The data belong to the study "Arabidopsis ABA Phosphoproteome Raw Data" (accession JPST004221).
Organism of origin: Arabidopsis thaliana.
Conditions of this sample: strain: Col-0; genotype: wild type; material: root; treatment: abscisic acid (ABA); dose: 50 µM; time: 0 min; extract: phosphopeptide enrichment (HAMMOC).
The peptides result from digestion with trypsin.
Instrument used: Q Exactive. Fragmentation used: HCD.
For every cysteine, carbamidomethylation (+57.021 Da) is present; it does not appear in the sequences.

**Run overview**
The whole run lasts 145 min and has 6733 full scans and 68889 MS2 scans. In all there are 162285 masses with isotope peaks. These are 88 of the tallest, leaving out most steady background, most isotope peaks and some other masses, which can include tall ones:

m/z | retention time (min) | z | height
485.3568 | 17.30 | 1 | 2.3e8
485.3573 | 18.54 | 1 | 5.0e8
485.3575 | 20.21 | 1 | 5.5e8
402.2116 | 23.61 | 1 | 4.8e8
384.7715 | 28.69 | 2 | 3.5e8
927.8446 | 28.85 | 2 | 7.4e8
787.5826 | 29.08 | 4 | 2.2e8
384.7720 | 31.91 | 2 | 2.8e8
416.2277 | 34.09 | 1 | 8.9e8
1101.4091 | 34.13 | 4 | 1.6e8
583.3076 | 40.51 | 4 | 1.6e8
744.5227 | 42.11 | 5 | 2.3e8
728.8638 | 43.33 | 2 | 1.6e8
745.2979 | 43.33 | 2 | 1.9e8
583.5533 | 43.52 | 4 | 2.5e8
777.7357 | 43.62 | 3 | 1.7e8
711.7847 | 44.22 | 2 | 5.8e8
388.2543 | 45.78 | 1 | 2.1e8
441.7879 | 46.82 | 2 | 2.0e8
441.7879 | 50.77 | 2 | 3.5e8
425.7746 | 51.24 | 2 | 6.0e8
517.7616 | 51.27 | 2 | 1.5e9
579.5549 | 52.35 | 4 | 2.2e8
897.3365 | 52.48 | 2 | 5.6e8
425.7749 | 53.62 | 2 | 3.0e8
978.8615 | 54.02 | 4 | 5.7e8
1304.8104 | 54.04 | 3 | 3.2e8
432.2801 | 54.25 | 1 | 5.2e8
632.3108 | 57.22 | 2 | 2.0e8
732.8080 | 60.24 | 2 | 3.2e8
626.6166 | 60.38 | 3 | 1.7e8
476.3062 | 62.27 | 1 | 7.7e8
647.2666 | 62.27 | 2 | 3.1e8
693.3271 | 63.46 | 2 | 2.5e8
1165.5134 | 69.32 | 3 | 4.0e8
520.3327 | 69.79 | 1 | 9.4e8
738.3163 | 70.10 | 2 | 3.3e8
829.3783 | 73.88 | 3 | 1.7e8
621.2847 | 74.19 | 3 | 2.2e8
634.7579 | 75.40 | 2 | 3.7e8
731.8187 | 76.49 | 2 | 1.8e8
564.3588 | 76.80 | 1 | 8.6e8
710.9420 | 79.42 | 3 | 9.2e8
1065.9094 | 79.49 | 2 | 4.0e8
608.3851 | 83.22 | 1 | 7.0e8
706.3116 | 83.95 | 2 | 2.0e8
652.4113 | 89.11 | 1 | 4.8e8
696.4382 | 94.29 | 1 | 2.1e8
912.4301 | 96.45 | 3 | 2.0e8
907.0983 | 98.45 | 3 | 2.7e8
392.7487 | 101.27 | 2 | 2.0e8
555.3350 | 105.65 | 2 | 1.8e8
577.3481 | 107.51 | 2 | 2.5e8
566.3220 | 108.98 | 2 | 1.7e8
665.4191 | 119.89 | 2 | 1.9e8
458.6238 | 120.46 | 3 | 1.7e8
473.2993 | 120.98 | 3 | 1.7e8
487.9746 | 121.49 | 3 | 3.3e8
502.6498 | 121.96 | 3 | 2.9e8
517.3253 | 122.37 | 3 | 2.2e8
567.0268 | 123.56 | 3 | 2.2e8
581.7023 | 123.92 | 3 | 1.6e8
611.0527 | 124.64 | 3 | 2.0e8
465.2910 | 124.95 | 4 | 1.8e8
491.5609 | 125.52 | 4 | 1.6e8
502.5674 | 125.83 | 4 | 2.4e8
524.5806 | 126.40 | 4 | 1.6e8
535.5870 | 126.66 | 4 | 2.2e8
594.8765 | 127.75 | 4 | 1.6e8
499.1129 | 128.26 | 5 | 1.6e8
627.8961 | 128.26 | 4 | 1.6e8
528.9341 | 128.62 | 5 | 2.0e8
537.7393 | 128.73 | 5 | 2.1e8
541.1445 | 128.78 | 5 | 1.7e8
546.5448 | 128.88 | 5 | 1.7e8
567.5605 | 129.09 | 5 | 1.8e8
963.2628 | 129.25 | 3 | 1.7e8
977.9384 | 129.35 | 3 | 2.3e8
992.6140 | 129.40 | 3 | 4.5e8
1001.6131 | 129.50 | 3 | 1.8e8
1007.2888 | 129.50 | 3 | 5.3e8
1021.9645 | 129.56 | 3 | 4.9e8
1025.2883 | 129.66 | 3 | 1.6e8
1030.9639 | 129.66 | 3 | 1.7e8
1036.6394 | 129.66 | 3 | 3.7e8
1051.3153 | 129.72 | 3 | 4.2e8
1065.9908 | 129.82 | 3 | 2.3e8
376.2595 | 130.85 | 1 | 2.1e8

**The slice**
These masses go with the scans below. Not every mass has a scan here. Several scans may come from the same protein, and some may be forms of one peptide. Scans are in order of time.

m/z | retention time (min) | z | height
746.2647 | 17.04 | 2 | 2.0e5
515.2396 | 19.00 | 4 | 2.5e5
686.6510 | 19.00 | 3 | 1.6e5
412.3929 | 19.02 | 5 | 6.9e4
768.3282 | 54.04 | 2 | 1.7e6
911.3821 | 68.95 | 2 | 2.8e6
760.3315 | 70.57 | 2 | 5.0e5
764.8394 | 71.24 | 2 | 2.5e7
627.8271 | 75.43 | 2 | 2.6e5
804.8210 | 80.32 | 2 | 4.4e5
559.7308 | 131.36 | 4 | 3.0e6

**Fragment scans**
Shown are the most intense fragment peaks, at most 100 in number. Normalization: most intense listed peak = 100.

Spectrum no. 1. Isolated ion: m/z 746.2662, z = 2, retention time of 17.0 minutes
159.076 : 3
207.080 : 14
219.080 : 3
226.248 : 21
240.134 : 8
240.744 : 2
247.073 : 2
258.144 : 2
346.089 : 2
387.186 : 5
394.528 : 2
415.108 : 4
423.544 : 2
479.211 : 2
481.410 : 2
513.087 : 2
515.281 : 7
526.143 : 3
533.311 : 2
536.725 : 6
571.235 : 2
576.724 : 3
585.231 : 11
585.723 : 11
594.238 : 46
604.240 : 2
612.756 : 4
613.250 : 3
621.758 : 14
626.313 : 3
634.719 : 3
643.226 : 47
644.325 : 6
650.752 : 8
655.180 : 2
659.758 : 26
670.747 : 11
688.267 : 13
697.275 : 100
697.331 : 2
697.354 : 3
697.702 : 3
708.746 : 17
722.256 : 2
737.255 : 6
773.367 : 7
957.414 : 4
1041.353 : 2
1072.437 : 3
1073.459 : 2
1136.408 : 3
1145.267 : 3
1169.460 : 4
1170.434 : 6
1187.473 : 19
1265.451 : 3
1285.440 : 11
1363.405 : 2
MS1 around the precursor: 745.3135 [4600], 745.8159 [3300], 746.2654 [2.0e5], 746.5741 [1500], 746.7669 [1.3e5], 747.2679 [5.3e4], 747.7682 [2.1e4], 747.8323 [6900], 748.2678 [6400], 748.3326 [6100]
Possible identities: no peptide assigned

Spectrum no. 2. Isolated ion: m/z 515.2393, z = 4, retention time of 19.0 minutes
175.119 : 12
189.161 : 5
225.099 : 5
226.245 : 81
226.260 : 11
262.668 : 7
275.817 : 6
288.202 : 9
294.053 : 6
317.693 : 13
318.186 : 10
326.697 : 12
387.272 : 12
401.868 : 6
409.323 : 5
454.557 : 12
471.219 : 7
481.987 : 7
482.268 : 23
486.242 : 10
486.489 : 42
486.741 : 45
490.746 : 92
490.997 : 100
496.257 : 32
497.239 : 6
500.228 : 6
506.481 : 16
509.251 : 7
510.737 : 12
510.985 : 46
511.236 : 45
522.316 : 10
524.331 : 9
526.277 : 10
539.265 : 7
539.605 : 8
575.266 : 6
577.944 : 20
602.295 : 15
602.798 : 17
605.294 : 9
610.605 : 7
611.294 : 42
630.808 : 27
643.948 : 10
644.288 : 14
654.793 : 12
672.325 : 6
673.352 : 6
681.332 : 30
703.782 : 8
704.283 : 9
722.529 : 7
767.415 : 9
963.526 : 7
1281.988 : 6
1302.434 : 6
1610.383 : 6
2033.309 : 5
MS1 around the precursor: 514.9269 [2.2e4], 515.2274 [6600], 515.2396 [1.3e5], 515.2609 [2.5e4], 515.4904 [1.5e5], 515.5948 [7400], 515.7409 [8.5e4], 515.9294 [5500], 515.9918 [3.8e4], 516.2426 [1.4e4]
Possible identities: {"KTDS(ph)GKTGPDSHDQHVIR": 0.55, "KT(ph)DSGKTGPDSHDQHVIR": 0.35}
Peak assignments (best match): 175.119 is y_1, 288.202 is y_2, 387.272 is y_3, 524.331 is y_4, 262.668 is y_4²⁺, 326.697 is y_5²⁺, 767.415 is y_6, 496.257 is y_8²⁺, 602.295 is y_10²⁺, 401.868 is y_10³⁺, 630.808 is y_11²⁺, 681.332 is y_12²⁺, 454.557 is y_12³⁺, 643.948 is y_17³⁺, 703.782 is b_13²⁺, 318.186 is y_5-NH3²⁺, 672.325 is y_12-H2O²⁺, 471.219 is b_5-H3PO4, 654.793 is b_13-H3PO4²⁺, 490.746 is p-H3PO4⁴⁺, 510.737 is p-H2O⁴⁺, 510.985 is p-NH3⁴⁺, 490.997 is p-H3PO4⁴⁺ isotope, 511.236 is p-NH3⁴⁺ isotope, 602.798 is y_10²⁺ isotope, 644.288 is y_17³⁺ isotope, 704.283 is b_13²⁺ isotope

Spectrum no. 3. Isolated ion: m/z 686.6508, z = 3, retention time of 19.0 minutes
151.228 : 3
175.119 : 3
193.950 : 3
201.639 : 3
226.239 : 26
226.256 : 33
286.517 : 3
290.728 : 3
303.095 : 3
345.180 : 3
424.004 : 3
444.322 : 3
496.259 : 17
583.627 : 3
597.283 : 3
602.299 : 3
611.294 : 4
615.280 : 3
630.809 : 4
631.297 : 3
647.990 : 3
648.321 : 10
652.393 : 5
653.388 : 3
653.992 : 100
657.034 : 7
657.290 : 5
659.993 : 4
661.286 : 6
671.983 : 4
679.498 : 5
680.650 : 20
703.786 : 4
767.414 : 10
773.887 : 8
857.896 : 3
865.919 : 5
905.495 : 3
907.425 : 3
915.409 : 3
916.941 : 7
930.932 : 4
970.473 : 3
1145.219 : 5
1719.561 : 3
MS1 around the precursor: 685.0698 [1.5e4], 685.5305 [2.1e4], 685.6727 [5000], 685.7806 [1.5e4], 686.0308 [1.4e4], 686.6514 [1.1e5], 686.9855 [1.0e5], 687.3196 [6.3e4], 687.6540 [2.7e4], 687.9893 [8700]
Possible identities: {"KTDS(ph)GKTGPDSHDQHVIR": 0.95}
Peak assignments: 175.119 is y_1, 652.393 is y_5, 767.414 is y_6, 496.259 is y_8²⁺, 602.299 is y_10²⁺, 630.809 is y_11²⁺, 773.887 is y_14²⁺, 345.180 is b_3, 703.786 is b_13²⁺, 865.919 is y_16-H3PO4²⁺, 597.283 is b_12-H3PO4²⁺, 653.992 is p-H3PO4³⁺, 680.650 is p-H2O³⁺

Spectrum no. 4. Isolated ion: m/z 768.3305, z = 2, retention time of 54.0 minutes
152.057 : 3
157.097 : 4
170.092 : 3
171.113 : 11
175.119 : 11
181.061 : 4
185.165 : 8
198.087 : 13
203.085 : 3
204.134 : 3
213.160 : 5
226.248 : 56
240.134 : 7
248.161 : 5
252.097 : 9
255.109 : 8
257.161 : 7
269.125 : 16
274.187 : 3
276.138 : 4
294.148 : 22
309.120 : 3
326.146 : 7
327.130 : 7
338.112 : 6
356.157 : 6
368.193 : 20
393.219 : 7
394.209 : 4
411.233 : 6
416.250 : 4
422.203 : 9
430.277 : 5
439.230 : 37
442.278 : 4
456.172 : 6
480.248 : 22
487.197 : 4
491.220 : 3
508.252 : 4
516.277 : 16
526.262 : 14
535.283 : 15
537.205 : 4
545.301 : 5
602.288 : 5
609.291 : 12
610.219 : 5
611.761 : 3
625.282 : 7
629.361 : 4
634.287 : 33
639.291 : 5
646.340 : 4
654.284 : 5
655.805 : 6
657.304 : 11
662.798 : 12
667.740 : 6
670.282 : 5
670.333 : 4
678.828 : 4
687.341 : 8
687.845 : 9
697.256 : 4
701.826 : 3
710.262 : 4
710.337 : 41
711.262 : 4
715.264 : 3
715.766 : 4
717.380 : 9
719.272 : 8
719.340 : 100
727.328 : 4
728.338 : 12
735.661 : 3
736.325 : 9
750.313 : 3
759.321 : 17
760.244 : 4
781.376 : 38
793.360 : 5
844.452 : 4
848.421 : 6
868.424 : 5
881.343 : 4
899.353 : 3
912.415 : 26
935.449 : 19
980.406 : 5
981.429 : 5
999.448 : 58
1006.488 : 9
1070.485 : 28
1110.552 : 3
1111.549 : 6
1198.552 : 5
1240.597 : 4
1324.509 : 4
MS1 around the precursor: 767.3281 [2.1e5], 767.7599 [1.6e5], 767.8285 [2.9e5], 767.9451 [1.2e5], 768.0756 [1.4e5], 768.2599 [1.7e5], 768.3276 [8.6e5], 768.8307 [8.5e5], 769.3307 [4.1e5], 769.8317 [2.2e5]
Possible identities: {"LGS(ph)QASMATESVM(ox)K": 0.99}
Peak assignments: 294.148 is y_2, 393.219 is y_3, 480.248 is y_4, 609.291 is y_5, 710.337 is y_6, 781.376 is y_7, 912.415 is y_8, 999.448 is y_9, 1070.485 is y_10, 1198.552 is y_11, 171.113 is b_2, 338.112 is b_3, 537.205 is b_5, 276.138 is y_2-H2O, 416.250 is y_4-CH4SO, 646.340 is y_6-CH4SO, 717.380 is y_7-CH4SO, 848.421 is y_8-CH4SO, 935.449 is y_9-CH4SO, 981.429 is y_9-H2O, 491.220 is y_9-H2O²⁺, 1006.488 is y_10-CH4SO, 634.287 is y_12-H3PO4²⁺, 662.798 is y_13-H3PO4²⁺, 240.134 is b_3-H3PO4, 368.193 is b_4-H3PO4, 439.230 is b_5-H3PO4, 526.262 is b_6-H3PO4, 657.304 is b_7-H3PO4, 728.338 is b_8-H3PO4, 719.340 is p-H3PO4²⁺, 736.325 is p-CH4SO²⁺, 759.321 is p-H2O²⁺, 203.085 is internal-MA

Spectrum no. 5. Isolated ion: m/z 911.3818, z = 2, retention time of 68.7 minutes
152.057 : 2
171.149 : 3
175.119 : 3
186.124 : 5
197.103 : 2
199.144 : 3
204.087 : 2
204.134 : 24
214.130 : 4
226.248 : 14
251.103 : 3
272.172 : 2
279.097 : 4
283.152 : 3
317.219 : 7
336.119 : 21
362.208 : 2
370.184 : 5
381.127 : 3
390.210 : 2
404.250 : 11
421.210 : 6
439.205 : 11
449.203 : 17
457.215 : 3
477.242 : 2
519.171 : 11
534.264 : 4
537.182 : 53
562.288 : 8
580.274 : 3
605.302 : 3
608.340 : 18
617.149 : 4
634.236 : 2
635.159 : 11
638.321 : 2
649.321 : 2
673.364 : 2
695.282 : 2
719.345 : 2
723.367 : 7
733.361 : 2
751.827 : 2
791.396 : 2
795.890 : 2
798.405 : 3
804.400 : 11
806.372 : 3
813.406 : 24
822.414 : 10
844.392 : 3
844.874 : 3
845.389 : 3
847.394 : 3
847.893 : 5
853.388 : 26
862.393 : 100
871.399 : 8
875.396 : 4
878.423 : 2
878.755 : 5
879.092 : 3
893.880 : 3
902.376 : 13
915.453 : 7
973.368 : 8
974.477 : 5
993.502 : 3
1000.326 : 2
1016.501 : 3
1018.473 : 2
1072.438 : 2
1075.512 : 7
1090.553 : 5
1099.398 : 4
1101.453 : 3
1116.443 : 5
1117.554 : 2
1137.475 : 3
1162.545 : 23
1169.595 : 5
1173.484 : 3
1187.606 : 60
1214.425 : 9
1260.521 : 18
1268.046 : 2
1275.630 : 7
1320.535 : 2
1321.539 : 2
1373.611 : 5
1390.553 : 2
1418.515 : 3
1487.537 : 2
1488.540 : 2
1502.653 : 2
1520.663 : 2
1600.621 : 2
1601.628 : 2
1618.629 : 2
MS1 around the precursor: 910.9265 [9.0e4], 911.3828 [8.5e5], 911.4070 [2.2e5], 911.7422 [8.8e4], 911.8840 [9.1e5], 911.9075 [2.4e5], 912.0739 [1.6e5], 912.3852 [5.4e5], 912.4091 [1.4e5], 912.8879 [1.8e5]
Possible identities: {"GRS(ph)SS(ph)PPGNVDGFSIGK": 0.95}
Peak assignments: 204.134 is y_2, 317.219 is y_3, 404.250 is y_4, 608.340 is y_6, 723.367 is y_7, 993.502 is y_10, 1090.553 is y_11, 1187.606 is y_12, 214.130 is b_2, 381.127 is b_3, 635.159 is b_5, 1000.326 is b_9, 1099.398 is b_10, 1214.425 is b_11, 1418.515 is b_13, 1618.629 is b_15, 186.124 is y_2-H2O, 1169.595 is y_12-H2O, 197.103 is b_2-NH3, 283.152 is b_3-H3PO4, 370.184 is b_4-H3PO4, 537.182 is b_5-H3PO4, 617.149 is b_5-H2O, 634.236 is b_6-H3PO4, 1116.443 is b_11-H3PO4, 1320.535 is b_13-H3PO4, 1487.537 is b_14-H2O, 1520.663 is b_15-H3PO4, 1600.621 is b_15-H2O, 862.393 is p-H3PO4²⁺, 902.376 is p-H2O²⁺, 580.274 is internal-PPGNVD, 1321.539 is b_13-H3PO4 isotope, 1488.540 is b_14-H2O isotope, 1601.628 is b_15-H2O isotope

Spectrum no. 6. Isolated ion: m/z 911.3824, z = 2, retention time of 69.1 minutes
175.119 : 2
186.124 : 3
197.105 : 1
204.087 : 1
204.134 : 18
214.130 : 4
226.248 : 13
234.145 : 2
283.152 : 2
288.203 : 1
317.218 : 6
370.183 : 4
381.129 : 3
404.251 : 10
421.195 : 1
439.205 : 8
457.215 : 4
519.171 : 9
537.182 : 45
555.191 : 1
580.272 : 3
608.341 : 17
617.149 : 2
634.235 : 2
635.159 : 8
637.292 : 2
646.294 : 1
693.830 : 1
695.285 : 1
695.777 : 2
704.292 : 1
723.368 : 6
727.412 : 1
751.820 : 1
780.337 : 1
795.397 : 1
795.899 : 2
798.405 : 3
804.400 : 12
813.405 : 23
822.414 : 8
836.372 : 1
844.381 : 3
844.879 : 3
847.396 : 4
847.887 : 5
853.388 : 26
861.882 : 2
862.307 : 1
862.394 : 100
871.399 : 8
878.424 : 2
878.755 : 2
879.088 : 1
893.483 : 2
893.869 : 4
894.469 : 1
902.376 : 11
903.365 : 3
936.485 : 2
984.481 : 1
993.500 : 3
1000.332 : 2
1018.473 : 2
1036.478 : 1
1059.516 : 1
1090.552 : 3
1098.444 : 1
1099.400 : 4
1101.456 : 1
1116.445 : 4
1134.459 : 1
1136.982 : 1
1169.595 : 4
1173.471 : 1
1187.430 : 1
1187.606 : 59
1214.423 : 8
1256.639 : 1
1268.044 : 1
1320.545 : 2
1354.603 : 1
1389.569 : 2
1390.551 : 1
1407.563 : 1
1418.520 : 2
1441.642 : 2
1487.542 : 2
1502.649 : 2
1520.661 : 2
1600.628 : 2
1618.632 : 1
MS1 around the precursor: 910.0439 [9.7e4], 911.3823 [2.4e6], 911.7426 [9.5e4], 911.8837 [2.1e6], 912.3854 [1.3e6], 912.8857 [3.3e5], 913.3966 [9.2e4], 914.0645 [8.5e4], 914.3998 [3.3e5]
The same precursor as scan 5 and at about the same time. The peaks in common include scan 5's y_2, y_3, y_4, y_6, y_7, y_10, y_11 and y_12.
Possible identities: {"GRS(ph)SS(ph)PPGNVDGFSIGK": 0.98}
Peak assignments: 204.134 is y_2, 317.218 is y_3, 404.251 is y_4, 608.341 is y_6, 723.368 is y_7, 936.485 is y_9, 993.500 is y_10, 1090.552 is y_11, 1187.606 is y_12, 1354.603 is y_13, 1441.642 is y_14, 214.130 is b_2, 381.129 is b_3, 635.159 is b_5, 1000.332 is b_9, 1099.400 is b_10, 1214.423 is b_11, 1418.520 is b_13, 1618.632 is b_15, 186.124 is y_2-H2O, 1169.595 is y_12-H2O, 1256.639 is y_13-H3PO4, 197.105 is b_2-NH3, 283.152 is b_3-H3PO4, 370.183 is b_4-H3PO4, 537.182 is b_5-H3PO4, 617.149 is b_5-H2O, 634.235 is b_6-H3PO4, 1116.445 is b_11-H3PO4, 1173.471 is b_12-H3PO4, 1320.545 is b_13-H3PO4, 1407.563 is b_14-H3PO4, 1487.542 is b_14-H2O, 704.292 is b_14-H3PO4²⁺, 1520.661 is b_15-H3PO4, 1600.628 is b_15-H2O, 862.394 is p-H3PO4²⁺, 902.376 is p-H2O²⁺, 580.272 is internal-PPGNVD

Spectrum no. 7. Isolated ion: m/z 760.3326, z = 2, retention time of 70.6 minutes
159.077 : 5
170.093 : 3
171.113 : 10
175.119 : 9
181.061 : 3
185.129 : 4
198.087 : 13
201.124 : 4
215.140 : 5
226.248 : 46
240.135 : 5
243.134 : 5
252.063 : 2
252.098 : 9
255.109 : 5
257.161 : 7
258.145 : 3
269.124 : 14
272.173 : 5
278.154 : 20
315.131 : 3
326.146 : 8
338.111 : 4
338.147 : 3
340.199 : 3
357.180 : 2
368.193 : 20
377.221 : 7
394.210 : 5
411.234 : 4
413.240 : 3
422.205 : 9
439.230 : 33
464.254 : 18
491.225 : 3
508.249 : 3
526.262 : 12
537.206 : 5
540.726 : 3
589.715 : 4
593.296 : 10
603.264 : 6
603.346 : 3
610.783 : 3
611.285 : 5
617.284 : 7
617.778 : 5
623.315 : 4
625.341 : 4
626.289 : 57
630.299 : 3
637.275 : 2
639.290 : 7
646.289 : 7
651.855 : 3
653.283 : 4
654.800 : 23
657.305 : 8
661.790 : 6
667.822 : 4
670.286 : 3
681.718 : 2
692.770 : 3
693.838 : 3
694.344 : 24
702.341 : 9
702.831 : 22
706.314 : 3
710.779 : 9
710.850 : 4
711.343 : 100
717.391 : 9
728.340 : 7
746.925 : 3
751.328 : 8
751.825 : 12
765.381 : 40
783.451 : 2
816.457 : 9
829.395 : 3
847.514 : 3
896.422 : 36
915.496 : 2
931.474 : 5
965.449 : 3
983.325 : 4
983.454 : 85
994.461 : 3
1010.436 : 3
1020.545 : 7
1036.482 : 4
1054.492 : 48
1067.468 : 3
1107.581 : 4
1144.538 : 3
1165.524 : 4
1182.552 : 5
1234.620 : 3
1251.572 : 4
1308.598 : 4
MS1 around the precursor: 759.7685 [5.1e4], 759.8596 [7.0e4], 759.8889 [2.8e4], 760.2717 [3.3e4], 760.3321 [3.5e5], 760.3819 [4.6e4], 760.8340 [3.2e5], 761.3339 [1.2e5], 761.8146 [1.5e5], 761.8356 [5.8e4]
Relative to scan 4, this peptide measures about 16.00 Da lighter. The peaks in common include scan 4's b_2, b_3 and b_5. Shifted by that mass: scan 4's y_2 to 278.154, y_3 to 377.221, y_4 to 464.254, y_5 to 593.296, y_6 to 694.344.
Possible identities: {"LGS(ph)QASMATESVMK": 0.99}
Peak assignments: 278.154 is y_2, 377.221 is y_3, 464.254 is y_4, 593.296 is y_5, 694.344 is y_6, 765.381 is y_7, 896.422 is y_8, 983.454 is y_9, 1054.492 is y_10, 1182.552 is y_11, 171.113 is b_2, 338.111 is b_3, 537.206 is b_5, 965.449 is y_9-H2O, 1036.482 is y_10-H2O, 1165.524 is y_11-NH3, 1251.572 is y_12-H3PO4, 626.289 is y_12-H3PO4²⁺, 1308.598 is y_13-H3PO4, 654.800 is y_13-H3PO4²⁺, 240.135 is b_3-H3PO4, 368.193 is b_4-H3PO4, 439.230 is b_5-H3PO4, 526.262 is b_6-H3PO4, 657.305 is b_7-H3PO4, 728.340 is b_8-H3PO4, 829.395 is b_9-H3PO4, 1144.538 is b_12-H3PO4, 711.343 is p-H3PO4²⁺, 751.328 is p-H2O²⁺, 159.077 is internal-AS, 751.825 is p-H2O²⁺ isotope

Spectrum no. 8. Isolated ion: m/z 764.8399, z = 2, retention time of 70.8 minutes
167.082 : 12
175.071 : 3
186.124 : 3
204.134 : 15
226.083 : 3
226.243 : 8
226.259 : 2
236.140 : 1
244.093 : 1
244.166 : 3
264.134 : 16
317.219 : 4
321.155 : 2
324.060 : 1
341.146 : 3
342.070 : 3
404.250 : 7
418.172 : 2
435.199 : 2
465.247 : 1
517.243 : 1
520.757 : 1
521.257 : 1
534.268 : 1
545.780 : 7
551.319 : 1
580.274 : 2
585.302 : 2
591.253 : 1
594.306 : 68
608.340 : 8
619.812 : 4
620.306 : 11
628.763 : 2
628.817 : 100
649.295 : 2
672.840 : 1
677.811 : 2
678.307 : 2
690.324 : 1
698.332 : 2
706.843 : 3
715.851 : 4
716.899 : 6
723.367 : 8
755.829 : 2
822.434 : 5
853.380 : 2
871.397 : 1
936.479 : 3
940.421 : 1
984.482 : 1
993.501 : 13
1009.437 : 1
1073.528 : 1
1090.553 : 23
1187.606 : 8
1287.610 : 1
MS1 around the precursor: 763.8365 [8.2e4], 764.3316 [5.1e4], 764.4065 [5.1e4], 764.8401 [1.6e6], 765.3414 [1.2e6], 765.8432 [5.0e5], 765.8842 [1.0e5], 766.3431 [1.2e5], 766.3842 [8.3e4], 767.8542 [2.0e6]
Relative to scan 5, this peptide measures about 293.08 Da lighter. Recurring here: scan 5's y_2, y_3, y_4, y_6, y_7, y_10, y_11 and y_12. Moved by the same mass: that scan's b_5 to 342.070 (b_3 here).
Possible identities: {"SSS(ph)PPGNVDGFSIGK": 0.99}
Peak assignments: 204.134 is y_2, 317.219 is y_3, 404.250 is y_4, 551.319 is y_5, 608.340 is y_6, 723.367 is y_7, 822.434 is y_8, 936.479 is y_9, 993.501 is y_10, 1090.553 is y_11, 545.780 is y_11²⁺, 1187.606 is y_12, 594.306 is y_12²⁺, 677.811 is y_13²⁺, 175.071 is b_2, 342.070 is b_3, 186.124 is y_2-H2O, 1073.528 is y_11-NH3, 585.302 is y_12-H2O²⁺, 628.817 is y_13-H3PO4²⁺, 244.093 is b_3-H3PO4, 324.060 is b_3-H2O, 341.146 is b_4-H3PO4, 715.851 is p-H3PO4²⁺, 755.829 is p-H2O²⁺, 465.247 is internal-PPGNV, 580.274 is internal-PPGNVD, 678.307 is y_13²⁺ isotope

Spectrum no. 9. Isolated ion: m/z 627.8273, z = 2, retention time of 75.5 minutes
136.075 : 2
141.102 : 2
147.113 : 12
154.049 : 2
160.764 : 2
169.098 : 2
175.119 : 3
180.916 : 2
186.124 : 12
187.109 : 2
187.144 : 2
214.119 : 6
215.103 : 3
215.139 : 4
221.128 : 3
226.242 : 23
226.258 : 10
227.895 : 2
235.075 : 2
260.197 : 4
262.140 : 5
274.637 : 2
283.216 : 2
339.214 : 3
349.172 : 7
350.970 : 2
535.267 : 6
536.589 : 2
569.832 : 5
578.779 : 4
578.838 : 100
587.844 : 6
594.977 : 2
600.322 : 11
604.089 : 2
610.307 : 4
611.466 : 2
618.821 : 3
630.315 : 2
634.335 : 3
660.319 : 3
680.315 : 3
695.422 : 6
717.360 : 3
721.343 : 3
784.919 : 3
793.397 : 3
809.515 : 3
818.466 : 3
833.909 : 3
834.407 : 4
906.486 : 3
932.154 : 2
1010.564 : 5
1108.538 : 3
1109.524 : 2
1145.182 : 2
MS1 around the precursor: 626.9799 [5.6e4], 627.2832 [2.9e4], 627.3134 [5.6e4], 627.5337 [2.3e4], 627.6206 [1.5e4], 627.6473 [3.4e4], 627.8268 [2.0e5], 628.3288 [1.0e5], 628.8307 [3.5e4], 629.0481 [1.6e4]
Possible identities: {"RLS(ph)VSGLLSDK": 0.95, "RLSVS(ph)GLLSDK": 0.05}
Peak assignments (best match): 147.113 is y_1, 262.140 is y_2, 349.172 is y_3, 818.466 is y_8, 680.315 is b_6, 793.397 is b_7, 906.486 is b_8, 1108.538 is b_10, 339.214 is b_3-H3PO4, 695.422 is b_7-H3PO4, 1010.564 is b_10-H3PO4, 578.838 is p-H3PO4²⁺, 618.821 is p-H2O²⁺, 169.098 is internal-VS-H2O, 187.109 is internal-VS

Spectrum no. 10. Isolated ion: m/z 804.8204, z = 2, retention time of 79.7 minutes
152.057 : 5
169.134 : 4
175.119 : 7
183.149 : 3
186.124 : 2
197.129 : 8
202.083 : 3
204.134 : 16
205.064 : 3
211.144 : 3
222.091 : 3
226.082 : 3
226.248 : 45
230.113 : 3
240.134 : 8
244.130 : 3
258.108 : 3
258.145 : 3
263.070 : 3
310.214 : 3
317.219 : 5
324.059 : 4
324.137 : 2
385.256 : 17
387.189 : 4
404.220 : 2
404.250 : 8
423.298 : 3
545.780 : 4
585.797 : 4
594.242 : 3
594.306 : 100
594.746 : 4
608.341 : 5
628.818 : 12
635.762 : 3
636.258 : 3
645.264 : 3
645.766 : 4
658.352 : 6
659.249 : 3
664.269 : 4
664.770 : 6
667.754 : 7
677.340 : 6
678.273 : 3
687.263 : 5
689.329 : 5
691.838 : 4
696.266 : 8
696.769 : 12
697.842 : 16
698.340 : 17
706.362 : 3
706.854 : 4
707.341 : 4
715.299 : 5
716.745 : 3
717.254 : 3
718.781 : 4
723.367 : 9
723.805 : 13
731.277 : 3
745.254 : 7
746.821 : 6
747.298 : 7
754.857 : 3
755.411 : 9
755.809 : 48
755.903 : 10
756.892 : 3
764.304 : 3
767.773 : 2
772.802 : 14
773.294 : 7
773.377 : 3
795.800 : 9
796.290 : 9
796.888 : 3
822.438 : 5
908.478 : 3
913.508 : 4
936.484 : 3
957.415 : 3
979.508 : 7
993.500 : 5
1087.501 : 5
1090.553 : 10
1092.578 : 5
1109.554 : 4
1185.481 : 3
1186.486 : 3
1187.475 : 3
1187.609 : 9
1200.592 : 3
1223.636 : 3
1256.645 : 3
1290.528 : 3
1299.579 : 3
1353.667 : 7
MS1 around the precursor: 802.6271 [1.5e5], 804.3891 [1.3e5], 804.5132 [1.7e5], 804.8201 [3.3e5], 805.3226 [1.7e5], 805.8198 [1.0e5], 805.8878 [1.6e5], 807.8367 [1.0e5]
Against scan 8, the neutral mass is about 79.96 Da heavier. Shared peaks include scan 8's y_7, y_8, y_9, y_10, y_11, y_11²⁺, y_12 and y_12²⁺.
Possible identities: {"S(ph)SS(ph)PPGNVDGFSIGK": 0.70, "SS(ph)S(ph)PPGNVDGFSIGK": 0.25}
Peak assignments (best match): 204.134 is y_2, 317.219 is y_3, 404.250 is y_4, 608.341 is y_6, 723.367 is y_7, 822.438 is y_8, 936.484 is y_9, 993.500 is y_10, 1090.553 is y_11, 545.780 is y_11²⁺, 1187.609 is y_12, 594.306 is y_12²⁺, 186.124 is y_2-H2O, 585.797 is y_12-NH3²⁺, 628.818 is y_13-H3PO4²⁺, 324.059 is b_3-H3PO4, 240.134 is internal-SIG-H2O, 258.145 is internal-SIG

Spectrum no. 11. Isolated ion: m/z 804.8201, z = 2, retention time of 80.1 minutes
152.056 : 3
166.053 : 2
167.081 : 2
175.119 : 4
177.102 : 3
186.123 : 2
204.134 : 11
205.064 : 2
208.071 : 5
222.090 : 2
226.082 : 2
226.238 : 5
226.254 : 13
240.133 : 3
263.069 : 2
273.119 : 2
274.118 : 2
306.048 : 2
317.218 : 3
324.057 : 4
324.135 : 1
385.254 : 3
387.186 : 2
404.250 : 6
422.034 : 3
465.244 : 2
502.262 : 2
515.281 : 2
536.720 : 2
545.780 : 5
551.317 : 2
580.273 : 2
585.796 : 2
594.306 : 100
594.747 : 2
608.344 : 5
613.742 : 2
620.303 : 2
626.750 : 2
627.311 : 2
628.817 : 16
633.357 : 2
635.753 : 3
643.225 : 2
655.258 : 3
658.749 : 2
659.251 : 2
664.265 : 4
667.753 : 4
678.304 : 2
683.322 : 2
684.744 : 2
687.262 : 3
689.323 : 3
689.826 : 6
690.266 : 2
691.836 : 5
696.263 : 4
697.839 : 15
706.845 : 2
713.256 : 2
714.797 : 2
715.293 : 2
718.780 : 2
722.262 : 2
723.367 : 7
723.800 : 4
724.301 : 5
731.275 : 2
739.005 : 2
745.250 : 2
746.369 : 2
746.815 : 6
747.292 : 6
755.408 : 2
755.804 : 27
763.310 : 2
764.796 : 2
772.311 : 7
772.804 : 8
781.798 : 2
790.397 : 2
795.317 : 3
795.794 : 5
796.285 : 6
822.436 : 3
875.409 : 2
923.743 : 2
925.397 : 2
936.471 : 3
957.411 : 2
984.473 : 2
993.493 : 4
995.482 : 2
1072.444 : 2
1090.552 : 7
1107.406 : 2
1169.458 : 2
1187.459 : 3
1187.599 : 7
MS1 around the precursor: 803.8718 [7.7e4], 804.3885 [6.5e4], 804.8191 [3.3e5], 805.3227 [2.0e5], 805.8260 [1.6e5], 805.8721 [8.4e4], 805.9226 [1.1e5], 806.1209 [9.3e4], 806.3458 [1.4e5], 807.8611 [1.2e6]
Against scan 8, the neutral mass is about 79.96 Da heavier. Shared peaks include that scan's y_7, y_8, y_9, y_10, y_11, y_11²⁺, y_12 and y_12²⁺. Shifted by that mass: scan 8's b_3 to 422.034.
Possible identities: {"S(ph)SS(ph)PPGNVDGFSIGK": 0.70, "SS(ph)S(ph)PPGNVDGFSIGK": 0.25}
Peak assignments (best match): 204.134 is y_2, 317.218 is y_3, 404.250 is y_4, 551.317 is y_5, 608.344 is y_6, 723.367 is y_7, 822.436 is y_8, 936.471 is y_9, 993.493 is y_10, 1090.552 is y_11, 545.780 is y_11²⁺, 1187.599 is y_12, 594.306 is y_12²⁺, 422.034 is b_3, 186.123 is y_2-H2O, 585.796 is y_12-NH3²⁺, 628.817 is y_13-H3PO4²⁺, 324.057 is b_3-H3PO4, 1107.406 is b_11-H3PO4, 465.244 is internal-PPGNV, 580.273 is internal-PPGNVD

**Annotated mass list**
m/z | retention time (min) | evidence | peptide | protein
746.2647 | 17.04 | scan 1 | unlabelled | -
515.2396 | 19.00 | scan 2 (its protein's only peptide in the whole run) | KTDS(ph)GKTGPDSHDQHVIR (site uncertain) | OBE1 (rests on one peptide)
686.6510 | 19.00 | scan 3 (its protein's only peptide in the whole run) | KTDS(ph)GKTGPDSHDQHVIR | OBE1 (rests on one peptide)
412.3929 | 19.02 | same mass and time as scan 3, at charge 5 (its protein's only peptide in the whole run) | KTDS(ph)GKTGPDSHDQHVIR | OBE1 (rests on one peptide)
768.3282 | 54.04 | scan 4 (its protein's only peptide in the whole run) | LGS(ph)QASMATESVM(ox)K | DEGP7 (rests on one peptide)
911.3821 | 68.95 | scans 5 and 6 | GRS(ph)SS(ph)PPGNVDGFSIGK | DRT111
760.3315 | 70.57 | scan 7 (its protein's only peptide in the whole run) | LGS(ph)QASMATESVMK | DEGP7 (rests on one peptide)
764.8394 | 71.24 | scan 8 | SSS(ph)PPGNVDGFSIGK | DRT111
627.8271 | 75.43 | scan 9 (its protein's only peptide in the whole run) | RLS(ph)VSGLLSDK (site uncertain) | GRH1 (rests on one peptide)
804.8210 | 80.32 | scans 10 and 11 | S(ph)SS(ph)PPGNVDGFSIGK (site uncertain) | DRT111
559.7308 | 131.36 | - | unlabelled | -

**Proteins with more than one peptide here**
- Scans 5, 6, 8, 10 and 11: 2 peptides of DNA-damage-repair/toleration protein 111 (DRT111, P42698). These scans cover residues 185-201 of its 387 residues.